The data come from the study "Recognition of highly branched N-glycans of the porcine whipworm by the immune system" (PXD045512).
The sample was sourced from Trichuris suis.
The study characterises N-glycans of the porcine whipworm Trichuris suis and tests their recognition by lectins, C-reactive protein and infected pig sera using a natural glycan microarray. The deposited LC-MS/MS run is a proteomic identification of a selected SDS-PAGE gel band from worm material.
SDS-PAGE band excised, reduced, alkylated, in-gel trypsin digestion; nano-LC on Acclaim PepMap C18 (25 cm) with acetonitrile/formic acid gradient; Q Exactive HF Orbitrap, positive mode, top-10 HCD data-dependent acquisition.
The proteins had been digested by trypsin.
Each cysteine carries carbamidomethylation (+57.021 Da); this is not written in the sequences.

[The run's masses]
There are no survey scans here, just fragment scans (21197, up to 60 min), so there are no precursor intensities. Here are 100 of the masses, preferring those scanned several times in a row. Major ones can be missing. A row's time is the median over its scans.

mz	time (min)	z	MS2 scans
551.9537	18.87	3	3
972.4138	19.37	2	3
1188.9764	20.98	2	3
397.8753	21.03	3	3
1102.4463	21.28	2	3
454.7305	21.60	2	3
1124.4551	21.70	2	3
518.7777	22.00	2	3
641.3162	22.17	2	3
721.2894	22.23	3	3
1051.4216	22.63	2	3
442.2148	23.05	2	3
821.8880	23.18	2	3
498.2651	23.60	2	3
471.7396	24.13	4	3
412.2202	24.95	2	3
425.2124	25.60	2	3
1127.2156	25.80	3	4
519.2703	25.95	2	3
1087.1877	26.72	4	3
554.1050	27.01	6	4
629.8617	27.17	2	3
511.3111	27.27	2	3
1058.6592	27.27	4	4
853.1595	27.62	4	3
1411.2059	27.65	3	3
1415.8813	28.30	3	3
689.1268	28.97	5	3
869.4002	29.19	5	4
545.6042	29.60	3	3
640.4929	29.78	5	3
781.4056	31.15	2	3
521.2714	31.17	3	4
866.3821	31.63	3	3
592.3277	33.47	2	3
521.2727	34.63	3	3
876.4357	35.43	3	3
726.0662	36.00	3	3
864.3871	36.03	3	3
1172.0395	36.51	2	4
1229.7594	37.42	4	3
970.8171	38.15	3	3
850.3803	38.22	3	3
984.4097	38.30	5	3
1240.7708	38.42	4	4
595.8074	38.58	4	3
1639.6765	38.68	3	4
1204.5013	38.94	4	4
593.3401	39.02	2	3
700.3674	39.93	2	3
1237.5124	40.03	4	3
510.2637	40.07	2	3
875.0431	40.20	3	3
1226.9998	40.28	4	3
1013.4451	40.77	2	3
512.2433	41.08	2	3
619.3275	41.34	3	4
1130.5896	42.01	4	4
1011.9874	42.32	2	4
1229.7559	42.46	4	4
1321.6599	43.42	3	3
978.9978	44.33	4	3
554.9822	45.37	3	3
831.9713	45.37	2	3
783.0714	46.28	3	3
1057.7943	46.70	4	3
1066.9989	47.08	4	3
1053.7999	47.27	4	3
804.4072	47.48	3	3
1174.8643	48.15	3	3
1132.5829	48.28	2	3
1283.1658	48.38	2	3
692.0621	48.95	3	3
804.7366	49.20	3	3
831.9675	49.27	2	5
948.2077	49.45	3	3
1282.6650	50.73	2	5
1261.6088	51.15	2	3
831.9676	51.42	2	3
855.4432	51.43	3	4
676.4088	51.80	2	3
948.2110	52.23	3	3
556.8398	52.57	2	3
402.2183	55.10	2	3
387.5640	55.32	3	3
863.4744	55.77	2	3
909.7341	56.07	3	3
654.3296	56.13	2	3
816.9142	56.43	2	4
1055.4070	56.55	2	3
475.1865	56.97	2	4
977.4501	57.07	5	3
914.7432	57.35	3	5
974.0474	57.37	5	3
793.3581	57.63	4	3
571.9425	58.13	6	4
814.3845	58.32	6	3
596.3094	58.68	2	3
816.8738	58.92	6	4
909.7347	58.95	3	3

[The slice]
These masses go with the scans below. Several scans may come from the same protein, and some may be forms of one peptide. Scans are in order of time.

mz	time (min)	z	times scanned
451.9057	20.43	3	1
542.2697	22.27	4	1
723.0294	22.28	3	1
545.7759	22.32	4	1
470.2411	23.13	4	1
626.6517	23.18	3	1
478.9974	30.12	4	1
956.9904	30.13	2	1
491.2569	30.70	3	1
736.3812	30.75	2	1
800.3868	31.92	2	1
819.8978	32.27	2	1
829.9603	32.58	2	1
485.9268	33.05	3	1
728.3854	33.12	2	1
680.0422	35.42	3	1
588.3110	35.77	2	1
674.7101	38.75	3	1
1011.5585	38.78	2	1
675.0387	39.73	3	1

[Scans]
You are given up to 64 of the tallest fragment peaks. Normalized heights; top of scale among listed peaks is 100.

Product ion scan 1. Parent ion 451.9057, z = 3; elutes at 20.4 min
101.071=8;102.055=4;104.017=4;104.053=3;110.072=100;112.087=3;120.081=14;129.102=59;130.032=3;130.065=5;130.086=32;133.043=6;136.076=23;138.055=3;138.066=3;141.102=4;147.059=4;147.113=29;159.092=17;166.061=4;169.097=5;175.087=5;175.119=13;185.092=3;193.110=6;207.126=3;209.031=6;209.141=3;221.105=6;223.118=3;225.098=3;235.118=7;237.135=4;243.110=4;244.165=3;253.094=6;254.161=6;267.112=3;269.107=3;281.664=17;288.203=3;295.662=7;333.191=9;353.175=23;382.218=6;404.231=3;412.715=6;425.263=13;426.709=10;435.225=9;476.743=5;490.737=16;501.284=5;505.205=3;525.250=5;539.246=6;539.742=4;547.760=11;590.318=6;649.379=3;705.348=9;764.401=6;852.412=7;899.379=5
Best hit: RPQAHDFQNIK
Probability correct: 99%
From: Peptidase C1A papain C-terminal domain-containing protein (M513_01770, A0A085MJ63)
Fragment annotation: 101.071 is immonium Q | 110.072 is immonium H | 112.087 is immonium R-NH3 | 120.081 is immonium F | 129.102 is y_1-H2O | 130.086 is y_1-NH3 | 147.113 is y_1 | 225.098 is internal HD-CO | 237.135 is b_2-NH3 | 243.110 is internal QN | 253.094 is internal HD | 254.161 is b_2 | 295.662 is b_5 2+ | 353.175 is b_6 2+ | 382.218 is b_3 | 426.709 is b_7 2+ | 490.737 is b_8 2+ | 505.205 is internal DFQN | 539.246 is b_9-NH3 2+ | 547.760 is b_9 2+ | 590.318 is b_5 | 705.348 is b_6 | 764.401 is y_6 | 852.412 is b_7

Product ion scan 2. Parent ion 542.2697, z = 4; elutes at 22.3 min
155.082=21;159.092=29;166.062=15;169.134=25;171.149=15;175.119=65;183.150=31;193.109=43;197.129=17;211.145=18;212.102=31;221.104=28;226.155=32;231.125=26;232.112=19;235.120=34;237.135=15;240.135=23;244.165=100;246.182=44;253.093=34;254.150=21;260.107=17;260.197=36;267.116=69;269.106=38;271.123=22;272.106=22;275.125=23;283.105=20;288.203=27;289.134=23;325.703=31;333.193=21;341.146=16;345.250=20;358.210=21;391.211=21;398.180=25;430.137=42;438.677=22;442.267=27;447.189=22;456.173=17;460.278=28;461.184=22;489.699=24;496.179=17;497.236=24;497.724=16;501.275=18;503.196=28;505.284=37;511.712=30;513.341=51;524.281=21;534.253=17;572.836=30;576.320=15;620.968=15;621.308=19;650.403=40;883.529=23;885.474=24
Best hit: CKHDENHTPLFHHGPVLK
Probability correct: 90%
From: Aspartyl aminopeptidase (M514_06075, A0A085NKB6)
Fragment annotation: 260.197 is y_2 | 271.123 is b_2-H2O | 272.106 is b_2-NH3 | 289.134 is b_2 | 325.703 is y_6 2+ | 461.184 is b_7 2+ | 503.196 is b_8-NH3 2+ | 511.712 is b_8 2+ | 513.341 is y_5 | 572.836 is y_10 2+ | 650.403 is y_6

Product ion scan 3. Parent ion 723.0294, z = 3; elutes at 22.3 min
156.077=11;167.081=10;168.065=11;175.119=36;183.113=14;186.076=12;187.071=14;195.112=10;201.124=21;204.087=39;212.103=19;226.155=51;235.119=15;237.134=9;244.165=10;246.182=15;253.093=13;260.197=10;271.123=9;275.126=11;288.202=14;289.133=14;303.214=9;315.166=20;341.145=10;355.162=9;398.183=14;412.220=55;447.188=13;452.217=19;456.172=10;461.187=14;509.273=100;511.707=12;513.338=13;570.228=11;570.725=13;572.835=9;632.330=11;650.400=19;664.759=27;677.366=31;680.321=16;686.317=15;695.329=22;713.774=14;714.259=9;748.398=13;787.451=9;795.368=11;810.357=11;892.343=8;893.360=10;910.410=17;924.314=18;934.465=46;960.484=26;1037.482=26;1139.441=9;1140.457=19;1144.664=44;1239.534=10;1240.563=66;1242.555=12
Best hit: CKHDENHTPLFHHGPVLK via the M+1 peak
Probability correct: 90%
From: Aspartyl aminopeptidase (M514_06075, A0A085NKB6)
Fragment annotation: 260.197 is y_2 | 271.123 is b_2-H2O | 289.133 is b_2 | 461.187 is b_7 2+ | 511.707 is b_8 2+ | 513.338 is y_5 | 572.835 is y_10 2+ | 650.400 is y_6 | 787.451 is y_7 | 1144.664 is y_10

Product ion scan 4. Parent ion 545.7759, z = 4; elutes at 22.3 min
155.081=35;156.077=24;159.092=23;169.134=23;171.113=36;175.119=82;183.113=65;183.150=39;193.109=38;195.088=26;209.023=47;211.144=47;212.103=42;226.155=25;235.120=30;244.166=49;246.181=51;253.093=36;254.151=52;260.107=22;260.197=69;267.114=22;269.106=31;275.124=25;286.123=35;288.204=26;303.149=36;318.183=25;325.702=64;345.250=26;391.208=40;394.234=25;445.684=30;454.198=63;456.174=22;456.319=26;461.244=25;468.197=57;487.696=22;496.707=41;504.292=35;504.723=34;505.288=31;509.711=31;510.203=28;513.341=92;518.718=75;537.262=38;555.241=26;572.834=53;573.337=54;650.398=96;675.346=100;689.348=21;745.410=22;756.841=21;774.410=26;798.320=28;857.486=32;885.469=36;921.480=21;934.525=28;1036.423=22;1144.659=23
Compared with scan 2, this peptide measures about 14.02 Da heavier. Recurring here: that scan's y_2, y_5, y_6, y_6 2+ and y_10 2+. Moved by the same mass, divided by the ion's charge: that scan's b_7 2+ to 468.197, b_8 2+ to 518.718.
Best hit: CK[Methyl]HDENHTPLFHHGPVLK
Probability correct: 85%
From: Aspartyl aminopeptidase (M514_06075, A0A085NKB6)
Fragment annotation: 254.151 is internal GPV | 260.197 is y_2 | 286.123 is b_2-NH3 | 303.149 is b_2 | 325.702 is y_6 2+ | 391.208 is internal HGPV | 394.234 is y_7 2+ | 456.319 is y_4 | 468.197 is b_7 2+ | 509.711 is b_8-H2O 2+ | 510.203 is b_8-NH3 2+ | 513.341 is y_5 | 518.718 is b_8 2+ | 555.241 is b_4 | 572.834 is y_10 2+ | 573.337 is y_10 2+ isotope | 650.398 is y_6 | 689.348 is internal PLFHHG | 756.841 is b_12-H2O 2+ | 798.320 is b_6 | 934.525 is y_8 | 1036.423 is b_8 | 1144.659 is y_10

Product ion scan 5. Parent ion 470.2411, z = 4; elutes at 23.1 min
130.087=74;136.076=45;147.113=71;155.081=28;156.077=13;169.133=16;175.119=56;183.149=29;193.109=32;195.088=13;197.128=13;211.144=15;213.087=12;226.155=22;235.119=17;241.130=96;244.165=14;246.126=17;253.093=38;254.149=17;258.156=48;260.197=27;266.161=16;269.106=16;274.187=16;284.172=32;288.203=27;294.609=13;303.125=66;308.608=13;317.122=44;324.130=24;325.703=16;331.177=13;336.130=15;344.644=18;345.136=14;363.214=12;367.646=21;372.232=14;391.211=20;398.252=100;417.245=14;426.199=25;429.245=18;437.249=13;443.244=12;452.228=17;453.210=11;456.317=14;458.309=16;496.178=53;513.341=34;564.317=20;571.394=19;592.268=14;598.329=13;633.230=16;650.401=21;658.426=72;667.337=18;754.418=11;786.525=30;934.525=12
Compared with scan 2, the neutral mass is about 288.11 Da lighter. The peaks in common include scan 2's y_2, y_5, y_6 and y_6 2+. Moved by the same mass, divided by the ion's charge: that scan's b_7 2+ to 317.122 (b_5 2+ here), b_8 2+ to 367.646 (b_6 2+ here).
Best hit: HDENHTPLFHHGPVLK
Probability correct: 99%
From: Aspartyl aminopeptidase (M514_06075, A0A085NKB6)
Fragment annotation: 130.087 is y_1-NH3 | 147.113 is y_1 | 253.093 is b_2 | 254.149 is internal GPV | 260.197 is y_2 | 308.608 is b_5-NH3 2+ | 317.122 is b_5 2+ | 325.703 is y_6 2+ | 367.646 is b_6 2+ | 391.211 is internal HGPV | 456.317 is y_4 | 496.178 is b_4 | 513.341 is y_5 | 564.317 is y_10-NH3 2+ | 650.401 is y_6 | 934.525 is y_8

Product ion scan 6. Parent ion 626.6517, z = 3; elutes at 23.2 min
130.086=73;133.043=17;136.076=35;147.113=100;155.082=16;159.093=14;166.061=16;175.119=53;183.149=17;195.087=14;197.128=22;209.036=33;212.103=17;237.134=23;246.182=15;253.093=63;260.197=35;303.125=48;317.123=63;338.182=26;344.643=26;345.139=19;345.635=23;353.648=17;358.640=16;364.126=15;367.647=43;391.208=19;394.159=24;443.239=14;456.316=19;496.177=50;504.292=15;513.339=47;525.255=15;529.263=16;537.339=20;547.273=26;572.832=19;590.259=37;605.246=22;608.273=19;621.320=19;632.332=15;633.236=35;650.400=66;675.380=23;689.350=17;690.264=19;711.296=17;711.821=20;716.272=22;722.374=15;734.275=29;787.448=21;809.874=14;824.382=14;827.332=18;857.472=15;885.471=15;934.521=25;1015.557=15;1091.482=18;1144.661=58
The same neutral mass as scan 5, at another charge and at about the same time. Recurring here: scan 5's b_5 2+, b_6 2+, y_1, y_2, y_4, y_5, y_6 and y_8.
Best hit: HDENHTPLFHHGPVLK
Probability correct: 99%
From: Aspartyl aminopeptidase (M514_06075, A0A085NKB6)
Fragment annotation: 130.086 is y_1-NH3 | 147.113 is y_1 | 155.082 is internal GP | 195.087 is internal HG | 197.128 is internal PV | 253.093 is b_2 | 260.197 is y_2 | 317.123 is b_5 2+ | 358.640 is b_6-H2O 2+ | 364.126 is b_3-H2O | 367.647 is b_6 2+ | 391.208 is internal HGPV | 456.316 is y_4 | 496.177 is b_4 | 513.339 is y_5 | 572.832 is y_10 2+ | 605.246 is a_5 | 632.332 is internal PLFHH | 633.236 is b_5 | 650.400 is y_6 | 689.350 is internal PLFHHG | 711.821 is b_12 2+ | 716.272 is b_6-H2O | 734.275 is b_6 | 787.448 is y_7 | 809.874 is b_14 2+ | 934.521 is y_8 | 1091.482 is b_9 | 1144.661 is y_10

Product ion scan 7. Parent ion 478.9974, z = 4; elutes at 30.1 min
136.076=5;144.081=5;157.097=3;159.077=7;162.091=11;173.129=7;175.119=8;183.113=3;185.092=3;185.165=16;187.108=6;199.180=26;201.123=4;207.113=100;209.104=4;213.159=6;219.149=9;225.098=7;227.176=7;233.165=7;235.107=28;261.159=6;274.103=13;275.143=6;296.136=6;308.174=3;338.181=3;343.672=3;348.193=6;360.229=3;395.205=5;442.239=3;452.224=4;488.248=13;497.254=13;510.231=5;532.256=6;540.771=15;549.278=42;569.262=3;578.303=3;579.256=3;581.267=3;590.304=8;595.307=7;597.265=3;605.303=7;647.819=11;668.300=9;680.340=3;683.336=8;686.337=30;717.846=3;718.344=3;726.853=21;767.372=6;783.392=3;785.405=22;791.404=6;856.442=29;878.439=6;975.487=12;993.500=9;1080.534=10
Best hit: SFLLSADVSHAVHPNYR
Probability correct: 99%
From: Aspartyl aminopeptidase (M514_06075, A0A085NKB6)
Fragment annotation: 136.076 is immonium Y | 159.077 is internal SA | 173.129 is internal LS-CO | 175.119 is y_1 | 183.113 is internal LS-H2O | 187.108 is internal VS | 199.180 is internal LL-CO | 201.123 is internal LS | 207.113 is a_2 | 209.104 is internal HA | 225.098 is internal SH | 227.176 is internal LL | 233.165 is internal FL-CO | 235.107 is b_2 | 261.159 is internal FL | 274.103 is internal SAD | 275.143 is y_4 2+ | 296.136 is internal SHA | 308.174 is internal HAV | 338.181 is y_2 | 343.672 is y_5 2+ | 348.193 is b_3 | 395.205 is internal VSHA | 452.224 is y_3 | 497.254 is y_8 2+ | 532.256 is y_4-NH3 | 540.771 is y_9 2+ | 549.278 is y_4 | 590.304 is y_10 2+ | 647.819 is y_11 2+ | 683.336 is y_12 2+ | 686.337 is y_5 | 717.846 is y_13-H2O 2+ | 718.344 is y_13-NH3 2+ | 726.853 is y_13 2+ | 783.392 is y_14 2+ | 785.405 is y_6 | 856.442 is y_7 | 993.500 is y_8 | 1080.534 is y_9
Probably mixed in: VLFVPSSVYASHK, 3+, precursor 478.60. Ions: 213.159 is b_2 | 360.229 is b_3 | 442.239 is y_4 | 605.303 is y_5 | 791.404 is y_7 | 878.439 is y_8 | 975.487 is y_9

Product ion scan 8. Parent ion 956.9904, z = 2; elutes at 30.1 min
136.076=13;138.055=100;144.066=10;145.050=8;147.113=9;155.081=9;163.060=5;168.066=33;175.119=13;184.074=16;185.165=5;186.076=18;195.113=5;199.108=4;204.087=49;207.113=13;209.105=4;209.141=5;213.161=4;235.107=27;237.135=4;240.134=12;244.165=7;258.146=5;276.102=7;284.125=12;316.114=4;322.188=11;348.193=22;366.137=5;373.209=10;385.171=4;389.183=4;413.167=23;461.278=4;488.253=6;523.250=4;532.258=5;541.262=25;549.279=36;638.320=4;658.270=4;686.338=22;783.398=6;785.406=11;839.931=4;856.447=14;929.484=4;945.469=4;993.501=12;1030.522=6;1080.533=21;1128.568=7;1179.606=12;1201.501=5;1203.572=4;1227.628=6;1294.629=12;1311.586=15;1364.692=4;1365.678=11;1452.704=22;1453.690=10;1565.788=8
The same neutral mass as scan 7, in a different charge state and at about the same time. Recurring here: that scan's y_1, y_4, y_5, y_6, y_7, y_8, y_9 and y_14 2+.
Best hit: SFLLSADVSHAVHPNYR
Probability correct: 99%
From: Aspartyl aminopeptidase (M514_06075, A0A085NKB6)
Fragment annotation: 136.076 is immonium Y | 175.119 is y_1 | 207.113 is a_2 | 235.107 is b_2 | 348.193 is b_3 | 461.278 is b_4 | 532.258 is y_4-NH3 | 549.279 is y_4 | 686.338 is y_5 | 783.398 is y_14 2+ | 785.406 is y_6 | 839.931 is y_15 2+ | 856.447 is y_7 | 993.501 is y_8 | 1080.533 is y_9 | 1128.568 is b_11 | 1179.606 is y_10 | 1227.628 is b_12 | 1294.629 is y_11 | 1364.692 is b_13 | 1365.678 is y_12 | 1452.704 is y_13 | 1565.788 is y_14

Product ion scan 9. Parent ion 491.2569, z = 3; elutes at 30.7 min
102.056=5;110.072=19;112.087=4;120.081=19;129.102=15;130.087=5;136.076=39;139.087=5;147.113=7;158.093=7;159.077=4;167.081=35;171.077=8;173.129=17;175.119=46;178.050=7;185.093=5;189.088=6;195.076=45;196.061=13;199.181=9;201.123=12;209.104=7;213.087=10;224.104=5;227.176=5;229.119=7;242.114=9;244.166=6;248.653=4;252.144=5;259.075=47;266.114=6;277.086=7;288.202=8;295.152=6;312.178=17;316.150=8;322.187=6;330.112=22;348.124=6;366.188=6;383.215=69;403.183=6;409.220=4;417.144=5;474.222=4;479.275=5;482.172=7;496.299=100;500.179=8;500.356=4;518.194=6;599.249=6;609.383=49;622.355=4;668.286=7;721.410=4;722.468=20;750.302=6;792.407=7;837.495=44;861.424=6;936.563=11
Best hit: EM[Oxidation]ASTVDLLLAHR
Probability correct: 99%
From: Aspartyl aminopeptidase (M514_06075, A0A085NKB6)
Fragment annotation: 102.056 is a_1 | 110.072 is immonium H | 112.087 is immonium R-NH3 | 158.093 is y_1-NH3 | 159.077 is internal AS | 171.077 is internal ST-H2O | 173.129 is internal TV-CO | 175.119 is y_1 | 189.088 is internal ST | 199.181 is internal LL-CO | 201.123 is internal TV | 209.104 is internal AH | 213.087 is b_2-CH4SO | 227.176 is internal LL | 229.119 is internal DL | 248.653 is y_4 2+ | 259.075 is b_2-H2O | 277.086 is b_2 | 295.152 is y_2-NH3 | 312.178 is y_2 | 316.150 is internal TVD | 322.187 is internal LAH | 330.112 is b_3-H2O | 348.124 is b_3 | 366.188 is y_3-NH3 | 383.215 is y_3 | 403.183 is internal STVD | 417.144 is b_4-H2O | 479.275 is y_4-NH3 | 496.299 is y_4 | 518.194 is b_5-H2O | 609.383 is y_5 | 722.468 is y_6 | 750.302 is b_7 | 837.495 is y_7 | 936.563 is y_8

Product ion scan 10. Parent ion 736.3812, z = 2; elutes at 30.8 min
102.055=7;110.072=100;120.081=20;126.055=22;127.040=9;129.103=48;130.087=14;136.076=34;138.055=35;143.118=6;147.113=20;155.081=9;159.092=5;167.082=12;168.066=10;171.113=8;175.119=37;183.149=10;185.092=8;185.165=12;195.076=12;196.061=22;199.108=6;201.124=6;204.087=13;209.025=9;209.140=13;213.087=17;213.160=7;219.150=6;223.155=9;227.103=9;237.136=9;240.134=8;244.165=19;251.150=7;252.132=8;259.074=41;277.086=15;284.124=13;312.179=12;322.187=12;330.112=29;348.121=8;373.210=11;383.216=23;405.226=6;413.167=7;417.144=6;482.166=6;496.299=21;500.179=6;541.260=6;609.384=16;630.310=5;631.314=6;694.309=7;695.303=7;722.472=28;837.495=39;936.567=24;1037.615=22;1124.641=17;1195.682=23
Same neutral mass as scan 9, in a different charge state and at about the same time. Recurring here: that scan's y_1, y_2, y_3, y_4, y_5, y_6, y_7 and y_8.
Best hit: EM[Oxidation]ASTVDLLLAHR
Probability correct: 99%
From: Aspartyl aminopeptidase (M514_06075, A0A085NKB6)
Fragment annotation: 102.055 is a_1 | 110.072 is immonium H | 175.119 is y_1 | 201.124 is internal TV | 213.087 is b_2-CH4SO | 259.074 is b_2-H2O | 277.086 is b_2 | 284.124 is b_3-CH4SO | 312.179 is y_2 | 322.187 is internal LAH | 330.112 is b_3-H2O | 348.121 is b_3 | 383.216 is y_3 | 417.144 is b_4-H2O | 496.299 is y_4 | 609.384 is y_5 | 722.472 is y_6 | 837.495 is y_7 | 936.567 is y_8 | 1037.615 is y_9 | 1124.641 is y_10 | 1195.682 is y_11

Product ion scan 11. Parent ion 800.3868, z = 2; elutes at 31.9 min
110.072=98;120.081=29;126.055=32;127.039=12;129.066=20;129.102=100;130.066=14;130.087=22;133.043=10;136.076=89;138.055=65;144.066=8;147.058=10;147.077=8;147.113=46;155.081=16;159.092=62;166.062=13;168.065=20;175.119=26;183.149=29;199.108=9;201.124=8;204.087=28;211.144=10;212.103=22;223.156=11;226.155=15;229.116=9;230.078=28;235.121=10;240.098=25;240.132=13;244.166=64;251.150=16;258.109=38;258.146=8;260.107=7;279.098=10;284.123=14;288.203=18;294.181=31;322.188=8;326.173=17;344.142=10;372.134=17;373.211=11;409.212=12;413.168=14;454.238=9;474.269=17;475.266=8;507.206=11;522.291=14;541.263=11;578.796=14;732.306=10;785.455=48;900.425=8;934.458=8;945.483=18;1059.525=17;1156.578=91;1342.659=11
Best hit: EQWPNCPTIGEIR
Probability correct: 99%
From: Peptidase C1A papain C-terminal domain-containing protein (M513_01770, A0A085MJ63)
Fragment annotation: 133.043 is immonium C(cam) | 159.092 is immonium W | 175.119 is y_1 | 240.098 is b_2-H2O | 258.109 is b_2 | 288.203 is y_2 | 372.134 is internal PNC | 474.269 is y_4 | 578.796 is y_10 2+ | 785.455 is y_7 | 945.483 is y_8 | 1059.525 is y_9 | 1156.578 is y_10 | 1342.659 is y_11

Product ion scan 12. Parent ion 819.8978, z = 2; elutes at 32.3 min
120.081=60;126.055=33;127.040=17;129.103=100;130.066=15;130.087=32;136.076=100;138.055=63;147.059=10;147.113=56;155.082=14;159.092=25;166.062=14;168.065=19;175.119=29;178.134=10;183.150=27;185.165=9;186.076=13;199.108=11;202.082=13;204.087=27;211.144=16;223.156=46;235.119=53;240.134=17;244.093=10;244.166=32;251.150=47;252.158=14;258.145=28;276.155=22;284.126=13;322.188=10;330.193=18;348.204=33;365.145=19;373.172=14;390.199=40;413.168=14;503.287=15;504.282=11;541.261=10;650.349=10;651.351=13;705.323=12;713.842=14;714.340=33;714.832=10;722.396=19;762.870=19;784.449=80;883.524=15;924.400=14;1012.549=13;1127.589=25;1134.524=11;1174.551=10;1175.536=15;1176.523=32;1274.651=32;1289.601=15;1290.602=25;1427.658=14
Best hit: NSYFDEVPYHVIR
Probability correct: 95%
From: Peptidase C1A papain C-terminal domain-containing protein (M513_01770, A0A085MJ63)
Fragment annotation: 120.081 is immonium F | 136.076 is immonium Y | 175.119 is y_1 | 202.082 is b_2 | 365.145 is b_3 | 762.870 is y_12 2+ | 784.449 is y_6 | 883.524 is y_7 | 1012.549 is y_8 | 1127.589 is y_9 | 1274.651 is y_10

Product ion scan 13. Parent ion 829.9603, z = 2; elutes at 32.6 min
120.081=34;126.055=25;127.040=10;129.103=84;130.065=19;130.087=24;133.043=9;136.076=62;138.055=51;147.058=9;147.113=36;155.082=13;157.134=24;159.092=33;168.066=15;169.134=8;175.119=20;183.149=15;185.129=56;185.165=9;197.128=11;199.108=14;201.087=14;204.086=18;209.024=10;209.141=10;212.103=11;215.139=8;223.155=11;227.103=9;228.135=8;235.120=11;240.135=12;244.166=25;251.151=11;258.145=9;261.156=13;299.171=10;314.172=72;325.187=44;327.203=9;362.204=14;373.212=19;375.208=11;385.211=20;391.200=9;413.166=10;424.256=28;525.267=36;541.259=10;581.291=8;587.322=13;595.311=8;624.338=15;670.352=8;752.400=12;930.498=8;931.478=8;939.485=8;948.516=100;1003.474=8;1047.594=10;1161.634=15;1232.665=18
Best hit: IAELANVPVQVYTNK
Probability correct: 99%
From: Aspartyl aminopeptidase (M514_06075, A0A085NKB6)
Fragment annotation: 129.103 is y_1-H2O | 130.087 is y_1-NH3 | 136.076 is immonium Y | 147.113 is y_1 | 157.134 is a_2 | 169.134 is internal VP-CO | 185.129 is b_2 | 197.128 is internal VP | 201.087 is internal AE | 228.135 is internal VQ | 261.156 is y_2 | 299.171 is internal LAN | 314.172 is b_3 | 325.187 is internal PVQ | 327.203 is internal VQV | 362.204 is y_3 | 385.211 is internal AELA | 391.200 is internal QVY | 424.256 is internal VPVQ | 525.267 is y_4 | 587.322 is internal PVQVY | 595.311 is b_6-NH3 | 624.338 is y_5 | 752.400 is y_6 | 930.498 is y_8-H2O | 948.516 is y_8 | 1047.594 is y_9 | 1161.634 is y_10 | 1232.665 is y_11

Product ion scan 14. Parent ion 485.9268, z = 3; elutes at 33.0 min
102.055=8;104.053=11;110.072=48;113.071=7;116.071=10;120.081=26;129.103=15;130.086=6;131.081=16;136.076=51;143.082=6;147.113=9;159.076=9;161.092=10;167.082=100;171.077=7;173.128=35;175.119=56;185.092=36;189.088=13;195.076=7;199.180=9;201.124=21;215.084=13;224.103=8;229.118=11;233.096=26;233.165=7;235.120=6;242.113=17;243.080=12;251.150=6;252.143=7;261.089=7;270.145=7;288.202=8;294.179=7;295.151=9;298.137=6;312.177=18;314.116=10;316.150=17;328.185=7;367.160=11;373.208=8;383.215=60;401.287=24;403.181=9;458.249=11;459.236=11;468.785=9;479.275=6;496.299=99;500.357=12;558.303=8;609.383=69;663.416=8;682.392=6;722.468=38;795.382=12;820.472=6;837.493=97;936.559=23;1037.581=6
Compared with scan 10, the neutral mass is about 15.99 Da lighter. Shared peaks include scan 10's y_1, y_2, y_3, y_4, y_5, y_6, y_7 and y_8. Shifted by that mass: that scan's b_2 to 261.089.
Best hit: EMASTVDLLLAHR
Probability correct: 99%
From: Aspartyl aminopeptidase (M514_06075, A0A085NKB6)
Fragment annotation: 102.055 is a_1 | 104.053 is immonium M | 110.072 is immonium H | 131.081 is internal AS-CO | 159.076 is internal AS | 161.092 is internal ST-CO | 171.077 is internal ST-H2O | 173.128 is internal TV-CO | 175.119 is y_1 | 189.088 is internal ST | 201.124 is internal TV | 229.118 is internal DL | 233.096 is a_2 | 243.080 is b_2-H2O | 261.089 is b_2 | 295.151 is y_2-NH3 | 298.137 is internal TVD-H2O | 312.177 is y_2 | 314.116 is b_3-H2O | 316.150 is internal TVD | 328.185 is internal VDL | 383.215 is y_3 | 403.181 is internal STVD | 468.785 is y_8 2+ | 479.275 is y_4-NH3 | 496.299 is y_4 | 609.383 is y_5 | 722.468 is y_6 | 820.472 is y_7-NH3 | 837.493 is y_7 | 936.559 is y_8

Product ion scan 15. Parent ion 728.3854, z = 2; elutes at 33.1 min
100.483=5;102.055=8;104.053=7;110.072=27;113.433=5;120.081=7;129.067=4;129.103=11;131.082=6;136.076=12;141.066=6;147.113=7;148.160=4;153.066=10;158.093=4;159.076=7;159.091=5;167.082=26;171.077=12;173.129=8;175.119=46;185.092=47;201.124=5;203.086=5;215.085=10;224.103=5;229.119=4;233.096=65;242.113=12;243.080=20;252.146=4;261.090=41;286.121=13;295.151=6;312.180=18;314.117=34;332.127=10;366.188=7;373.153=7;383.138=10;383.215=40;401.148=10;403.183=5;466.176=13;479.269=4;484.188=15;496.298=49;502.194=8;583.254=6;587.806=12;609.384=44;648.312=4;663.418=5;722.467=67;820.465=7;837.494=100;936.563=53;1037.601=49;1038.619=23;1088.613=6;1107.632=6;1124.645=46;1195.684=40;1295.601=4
Same neutral mass as scan 14, in a different charge state and at about the same time. Shared peaks include scan 14's y_1, y_2, y_3, y_4, y_5, y_6, y_7 and y_8.
Best hit: EMASTVDLLLAHR
Probability correct: 99%
From: Aspartyl aminopeptidase (M514_06075, A0A085NKB6)
Fragment annotation: 102.055 is a_1 | 104.053 is immonium M | 110.072 is immonium H | 131.082 is internal AS-CO | 141.066 is internal AS-H2O | 158.093 is y_1-NH3 | 159.076 is internal AS | 173.129 is internal TV-CO | 175.119 is y_1 | 201.124 is internal TV | 203.086 is internal MA | 229.119 is internal DL | 233.096 is a_2 | 243.080 is b_2-H2O | 261.090 is b_2 | 295.151 is y_2-NH3 | 312.180 is y_2 | 314.117 is b_3-H2O | 332.127 is b_3 | 366.188 is y_3-NH3 | 383.215 is y_3 | 401.148 is b_4-H2O | 403.183 is internal STVD | 479.269 is y_4-NH3 | 496.298 is y_4 | 502.194 is b_5-H2O | 609.384 is y_5 | 722.467 is y_6 | 820.465 is y_7-NH3 | 837.494 is y_7 | 936.563 is y_8 | 1037.601 is y_9 | 1124.645 is y_10 | 1195.684 is y_11

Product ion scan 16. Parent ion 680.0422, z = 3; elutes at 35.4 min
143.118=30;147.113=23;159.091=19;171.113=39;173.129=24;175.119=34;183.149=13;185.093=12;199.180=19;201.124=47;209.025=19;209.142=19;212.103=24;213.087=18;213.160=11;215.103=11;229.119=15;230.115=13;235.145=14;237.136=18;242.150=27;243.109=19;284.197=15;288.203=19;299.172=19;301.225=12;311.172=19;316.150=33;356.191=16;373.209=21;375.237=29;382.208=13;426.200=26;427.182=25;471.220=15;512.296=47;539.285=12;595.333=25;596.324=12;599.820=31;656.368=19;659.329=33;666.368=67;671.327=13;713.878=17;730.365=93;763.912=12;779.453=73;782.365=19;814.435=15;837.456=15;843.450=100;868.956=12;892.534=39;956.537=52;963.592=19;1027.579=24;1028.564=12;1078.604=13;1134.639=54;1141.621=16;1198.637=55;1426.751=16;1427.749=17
Best hit: LGIQTVDIGNALLAM[Oxidation]HSIR
Probability correct: 99%
From: Aspartyl aminopeptidase (M514_06075, A0A085NKB6)
Fragment annotation: 143.118 is a_2 | 171.113 is b_2 | 173.129 is internal TV-CO | 175.119 is y_1 | 201.124 is internal TV | 212.103 is internal QT-H2O | 215.103 is internal VD | 229.119 is internal DI | 230.115 is internal QT | 242.150 is internal IQ | 243.109 is internal GNA | 284.197 is b_3 | 288.203 is y_2 | 299.172 is internal GIQ | 316.150 is internal TVD | 356.191 is internal IGNA | 375.237 is y_3 | 512.296 is y_4 | 595.333 is y_5-CH4SO | 599.820 is y_11 2+ | 656.368 is y_12 2+ | 659.329 is y_5 | 666.368 is y_6-CH4SO | 713.878 is y_13 2+ | 730.365 is y_6 | 779.453 is y_7-CH4SO | 843.450 is y_7 | 868.956 is y_16-H2O 2+ | 892.534 is y_8-CH4SO | 956.537 is y_8 | 1027.579 is y_9 | 1134.639 is y_11-CH4SO | 1141.621 is y_10 | 1198.637 is y_11 | 1426.751 is y_13 | 1427.749 is y_13 isotope

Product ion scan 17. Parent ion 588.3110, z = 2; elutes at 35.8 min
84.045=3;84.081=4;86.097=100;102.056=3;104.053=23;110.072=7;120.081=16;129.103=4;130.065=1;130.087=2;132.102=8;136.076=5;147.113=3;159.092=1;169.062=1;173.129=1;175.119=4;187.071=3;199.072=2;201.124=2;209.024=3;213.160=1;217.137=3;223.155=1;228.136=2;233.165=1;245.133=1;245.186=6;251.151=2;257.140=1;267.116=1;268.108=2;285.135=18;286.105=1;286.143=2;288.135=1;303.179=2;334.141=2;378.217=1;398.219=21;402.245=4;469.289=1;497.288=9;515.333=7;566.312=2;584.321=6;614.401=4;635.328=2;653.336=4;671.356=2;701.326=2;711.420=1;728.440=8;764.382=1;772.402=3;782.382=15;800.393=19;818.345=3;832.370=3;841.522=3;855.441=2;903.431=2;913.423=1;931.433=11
Best hit: FHIVSSEMIL
Probability correct: 99%
From: Aspartyl aminopeptidase (M514_06075, A0A085NKB6)
Fragment annotation: 84.045 is immonium E-H2O | 86.097 is immonium L/I | 102.056 is immonium E | 104.053 is immonium M | 110.072 is immonium H | 120.081 is immonium F | 132.102 is y_1 | 213.160 is internal IV | 217.137 is internal MI-CO | 223.155 is internal HI-CO | 245.133 is internal MI | 245.186 is y_2 | 251.151 is internal HI | 257.140 is a_2 | 285.135 is b_2 | 398.219 is b_3 | 469.289 is a_4 | 497.288 is b_4 | 566.312 is b_5-H2O | 584.321 is b_5 | 653.336 is b_6-H2O | 671.356 is b_6 | 772.402 is a_7 | 782.382 is b_7-H2O | 800.393 is b_7 | 913.423 is b_8-H2O | 931.433 is b_8
Probably mixed in: EGFLNVLVQR, 2+, precursor 587.84. Ions: 175.119 is y_1 | 187.071 is b_2 | 303.179 is y_2 | 334.141 is b_3 | 402.245 is y_3 | 515.333 is y_4 | 614.401 is y_5 | 728.440 is y_6 | 841.522 is y_7

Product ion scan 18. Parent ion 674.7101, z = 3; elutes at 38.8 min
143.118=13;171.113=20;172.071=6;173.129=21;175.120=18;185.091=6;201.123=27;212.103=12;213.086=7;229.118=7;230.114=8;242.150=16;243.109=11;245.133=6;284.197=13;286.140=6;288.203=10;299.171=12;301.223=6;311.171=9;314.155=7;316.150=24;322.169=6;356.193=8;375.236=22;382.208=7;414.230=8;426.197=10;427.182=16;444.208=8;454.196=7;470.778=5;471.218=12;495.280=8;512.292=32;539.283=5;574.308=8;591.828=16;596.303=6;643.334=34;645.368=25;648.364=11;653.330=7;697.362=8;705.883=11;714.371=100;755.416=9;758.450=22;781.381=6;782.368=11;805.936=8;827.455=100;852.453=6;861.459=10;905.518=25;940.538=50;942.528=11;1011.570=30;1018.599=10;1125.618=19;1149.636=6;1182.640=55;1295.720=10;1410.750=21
Relative to scan 16, this peptide measures about 16.00 Da lighter. Recurring here: scan 16's b_2, b_3, y_1, y_2, y_3 and y_4. Moved by the same mass: that scan's y_5 to 643.334, y_6 to 714.371, y_7 to 827.455, y_8 to 940.538, y_9 to 1011.570.
Best hit: LGIQTVDIGNALLAMHSIR
Probability correct: 99%
From: Aspartyl aminopeptidase (M514_06075, A0A085NKB6)
Fragment annotation: 143.118 is a_2 | 171.113 is b_2 | 172.071 is internal GN | 175.120 is y_1 | 212.103 is internal QT-H2O | 229.118 is internal DI | 230.114 is internal QT | 242.150 is internal IQ | 243.109 is internal GNA | 284.197 is b_3 | 286.140 is internal DIG | 288.203 is y_2 | 299.171 is internal GIQ | 316.150 is internal TVD | 322.169 is y_5 2+ | 356.193 is internal IGNA | 375.236 is y_3 | 414.230 is y_7 2+ | 444.208 is internal QTVD | 470.778 is y_8 2+ | 512.292 is y_4 | 591.828 is y_11 2+ | 643.334 is y_5 | 648.364 is y_12 2+ | 697.362 is y_13-NH3 2+ | 705.883 is y_13 2+ | 714.371 is y_6 | 755.416 is y_14 2+ | 805.936 is y_15 2+ | 827.455 is y_7 | 861.459 is y_16-NH3 2+ | 940.538 is y_8 | 1011.570 is y_9 | 1125.618 is y_10 | 1182.640 is y_11 | 1295.720 is y_12 | 1410.750 is y_13
Probably mixed in: VTMLFLGLSNVR, 2+, precursor 675.38. Ions: 201.123 is b_2 | 645.368 is y_6 | 758.450 is y_7 | 905.518 is y_8 | 1018.599 is y_9

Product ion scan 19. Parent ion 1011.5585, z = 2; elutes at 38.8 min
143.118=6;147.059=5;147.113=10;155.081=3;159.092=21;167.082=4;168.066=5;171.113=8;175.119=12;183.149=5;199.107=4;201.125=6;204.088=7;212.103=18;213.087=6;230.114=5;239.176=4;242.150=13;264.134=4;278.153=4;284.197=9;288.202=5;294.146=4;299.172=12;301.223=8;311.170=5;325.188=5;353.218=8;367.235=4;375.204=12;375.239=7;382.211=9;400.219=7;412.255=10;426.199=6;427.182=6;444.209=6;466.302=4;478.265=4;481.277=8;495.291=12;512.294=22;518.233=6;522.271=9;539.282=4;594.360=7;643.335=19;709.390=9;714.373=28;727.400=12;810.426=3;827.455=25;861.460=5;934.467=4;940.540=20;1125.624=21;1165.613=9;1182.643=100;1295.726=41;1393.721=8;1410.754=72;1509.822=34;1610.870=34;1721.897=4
Same neutral mass as scan 18, in a different charge state and at about the same time. The peaks in common include that scan's y_5, y_6, y_7, y_8, y_10, y_11, y_12 and y_13.
Best hit: LGIQTVDIGNALLAMHSIR
Probability correct: 99%
From: Aspartyl aminopeptidase (M514_06075, A0A085NKB6)
Fragment annotation: 143.118 is a_2 | 171.113 is b_2 | 175.119 is y_1 | 201.125 is internal TV | 212.103 is internal QT-H2O | 230.114 is internal QT | 242.150 is internal IQ | 284.197 is b_3 | 288.202 is y_2 | 299.172 is internal GIQ | 375.239 is y_3 | 400.219 is internal GIQT | 412.255 is b_4 | 444.209 is internal QTVD | 495.291 is b_5-H2O | 512.294 is y_4 | 594.360 is b_6-H2O | 643.335 is y_5 | 709.390 is b_7-H2O | 714.373 is y_6 | 727.400 is b_7 | 810.426 is y_7-NH3 | 827.455 is y_7 | 861.460 is y_16-NH3 2+ | 940.540 is y_8 | 1125.624 is y_10 | 1165.613 is y_11-NH3 | 1182.643 is y_11 | 1295.726 is y_12 | 1393.721 is y_13-NH3 | 1410.754 is y_13 | 1509.822 is y_14 | 1610.870 is y_15 | 1721.897 is y_16-NH3

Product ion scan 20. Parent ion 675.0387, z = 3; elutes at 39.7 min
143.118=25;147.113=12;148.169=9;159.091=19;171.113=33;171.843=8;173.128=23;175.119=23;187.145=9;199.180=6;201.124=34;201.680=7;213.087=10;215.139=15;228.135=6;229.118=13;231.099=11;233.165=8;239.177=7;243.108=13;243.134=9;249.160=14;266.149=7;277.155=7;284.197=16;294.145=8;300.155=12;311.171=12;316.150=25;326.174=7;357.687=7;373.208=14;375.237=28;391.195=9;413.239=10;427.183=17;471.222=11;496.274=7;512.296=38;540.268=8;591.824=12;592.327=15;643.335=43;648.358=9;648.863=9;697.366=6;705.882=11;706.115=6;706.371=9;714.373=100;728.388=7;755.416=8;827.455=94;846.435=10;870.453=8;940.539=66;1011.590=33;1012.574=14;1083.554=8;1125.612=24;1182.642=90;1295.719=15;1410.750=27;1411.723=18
Relative to scan 18, the neutral mass is about 0.99 Da heavier. Shared peaks include that scan's y_10, y_11, y_11 2+, y_12, y_12 2+, y_13, y_13 2+ and y_14 2+.
Best hit: LGIQ[Deamidated]TVDIGNALLAMHSIR
Probability correct: 99%
From: Aspartyl aminopeptidase (M514_06075, A0A085NKB6)
Fragment annotation: 143.118 is a_2 | 171.113 is b_2 | 173.128 is internal TV-CO | 175.119 is y_1 | 201.124 is internal TV | 213.087 is internal Q[Deamidated]T-H2O | 215.139 is internal IQ[Deamidated]-CO | 229.118 is internal DI | 231.099 is internal Q[Deamidated]T | 243.108 is internal GNA | 243.134 is internal IQ[Deamidated] | 284.197 is b_3 | 300.155 is internal GIQ[Deamidated] | 316.150 is internal TVD | 357.687 is y_6 2+ | 375.237 is y_3 | 413.239 is b_4 | 496.274 is b_5-H2O | 512.296 is y_4 | 591.824 is y_11 2+ | 592.327 is y_11 2+ isotope | 643.335 is y_5 | 648.358 is y_12 2+ | 648.863 is y_12 2+ isotope | 697.366 is y_13-NH3 2+ | 705.882 is y_13 2+ | 714.373 is y_6 | 728.388 is b_7 | 755.416 is y_14 2+ | 827.455 is y_7 | 870.453 is y_16 2+ | 940.539 is y_8 | 1011.590 is y_9 | 1083.554 is b_11 | 1125.612 is y_10 | 1182.642 is y_11 | 1295.719 is y_12 | 1410.750 is y_13

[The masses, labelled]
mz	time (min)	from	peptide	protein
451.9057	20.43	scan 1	RPQAHDFQNIK	Peptidase C1A papain C-terminal domain-containing protein (A0A085MJ63)
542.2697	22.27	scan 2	CKHDENHTPLFHHGPVLK	Aspartyl aminopeptidase (A0A085NKB6)
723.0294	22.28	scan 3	CKHDENHTPLFHHGPVLK via the M+1 peak	Aspartyl aminopeptidase (A0A085NKB6)
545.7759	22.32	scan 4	CK[Methyl]HDENHTPLFHHGPVLK	Aspartyl aminopeptidase (A0A085NKB6)
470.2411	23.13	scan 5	HDENHTPLFHHGPVLK	Aspartyl aminopeptidase (A0A085NKB6)
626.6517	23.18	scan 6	HDENHTPLFHHGPVLK	Aspartyl aminopeptidase (A0A085NKB6)
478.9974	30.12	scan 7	SFLLSADVSHAVHPNYR	Aspartyl aminopeptidase (A0A085NKB6)
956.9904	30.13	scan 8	SFLLSADVSHAVHPNYR	Aspartyl aminopeptidase (A0A085NKB6)
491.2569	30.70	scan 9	EM[Oxidation]ASTVDLLLAHR	Aspartyl aminopeptidase (A0A085NKB6)
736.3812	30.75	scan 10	EM[Oxidation]ASTVDLLLAHR	Aspartyl aminopeptidase (A0A085NKB6)
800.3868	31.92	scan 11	EQWPNCPTIGEIR	Peptidase C1A papain C-terminal domain-containing protein (A0A085MJ63)
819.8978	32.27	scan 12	NSYFDEVPYHVIR	Peptidase C1A papain C-terminal domain-containing protein (A0A085MJ63)
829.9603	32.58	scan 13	IAELANVPVQVYTNK	Aspartyl aminopeptidase (A0A085NKB6)
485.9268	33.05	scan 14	EMASTVDLLLAHR	Aspartyl aminopeptidase (A0A085NKB6)
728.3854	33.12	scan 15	EMASTVDLLLAHR	Aspartyl aminopeptidase (A0A085NKB6)
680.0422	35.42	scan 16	LGIQTVDIGNALLAM[Oxidation]HSIR	Aspartyl aminopeptidase (A0A085NKB6)
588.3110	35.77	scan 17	FHIVSSEMIL	Aspartyl aminopeptidase (A0A085NKB6)
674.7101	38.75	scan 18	LGIQTVDIGNALLAMHSIR	Aspartyl aminopeptidase (A0A085NKB6)
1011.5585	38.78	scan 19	LGIQTVDIGNALLAMHSIR	Aspartyl aminopeptidase (A0A085NKB6)
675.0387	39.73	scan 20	LGIQ[Deamidated]TVDIGNALLAMHSIR	Aspartyl aminopeptidase (A0A085NKB6)

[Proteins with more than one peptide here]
- Scans 1, 11 and 12: 3 peptides of Peptidase C1A papain C-terminal domain-containing protein (M513_01770, A0A085MJ63). These scans cover residues 54-66, 103-115 and 350-360 of its 362 residues.
- Scans 2, 3, 4, 5, 6, 7, 8, 9, 10, 13, 14, 15, 16, 17, 18, 19 and 20: 7 peptides of Aspartyl aminopeptidase (M514_06075, A0A085NKB6). These scans cover residues 324-358, 378-392, 409-440 and 449-458 of its 458 residues.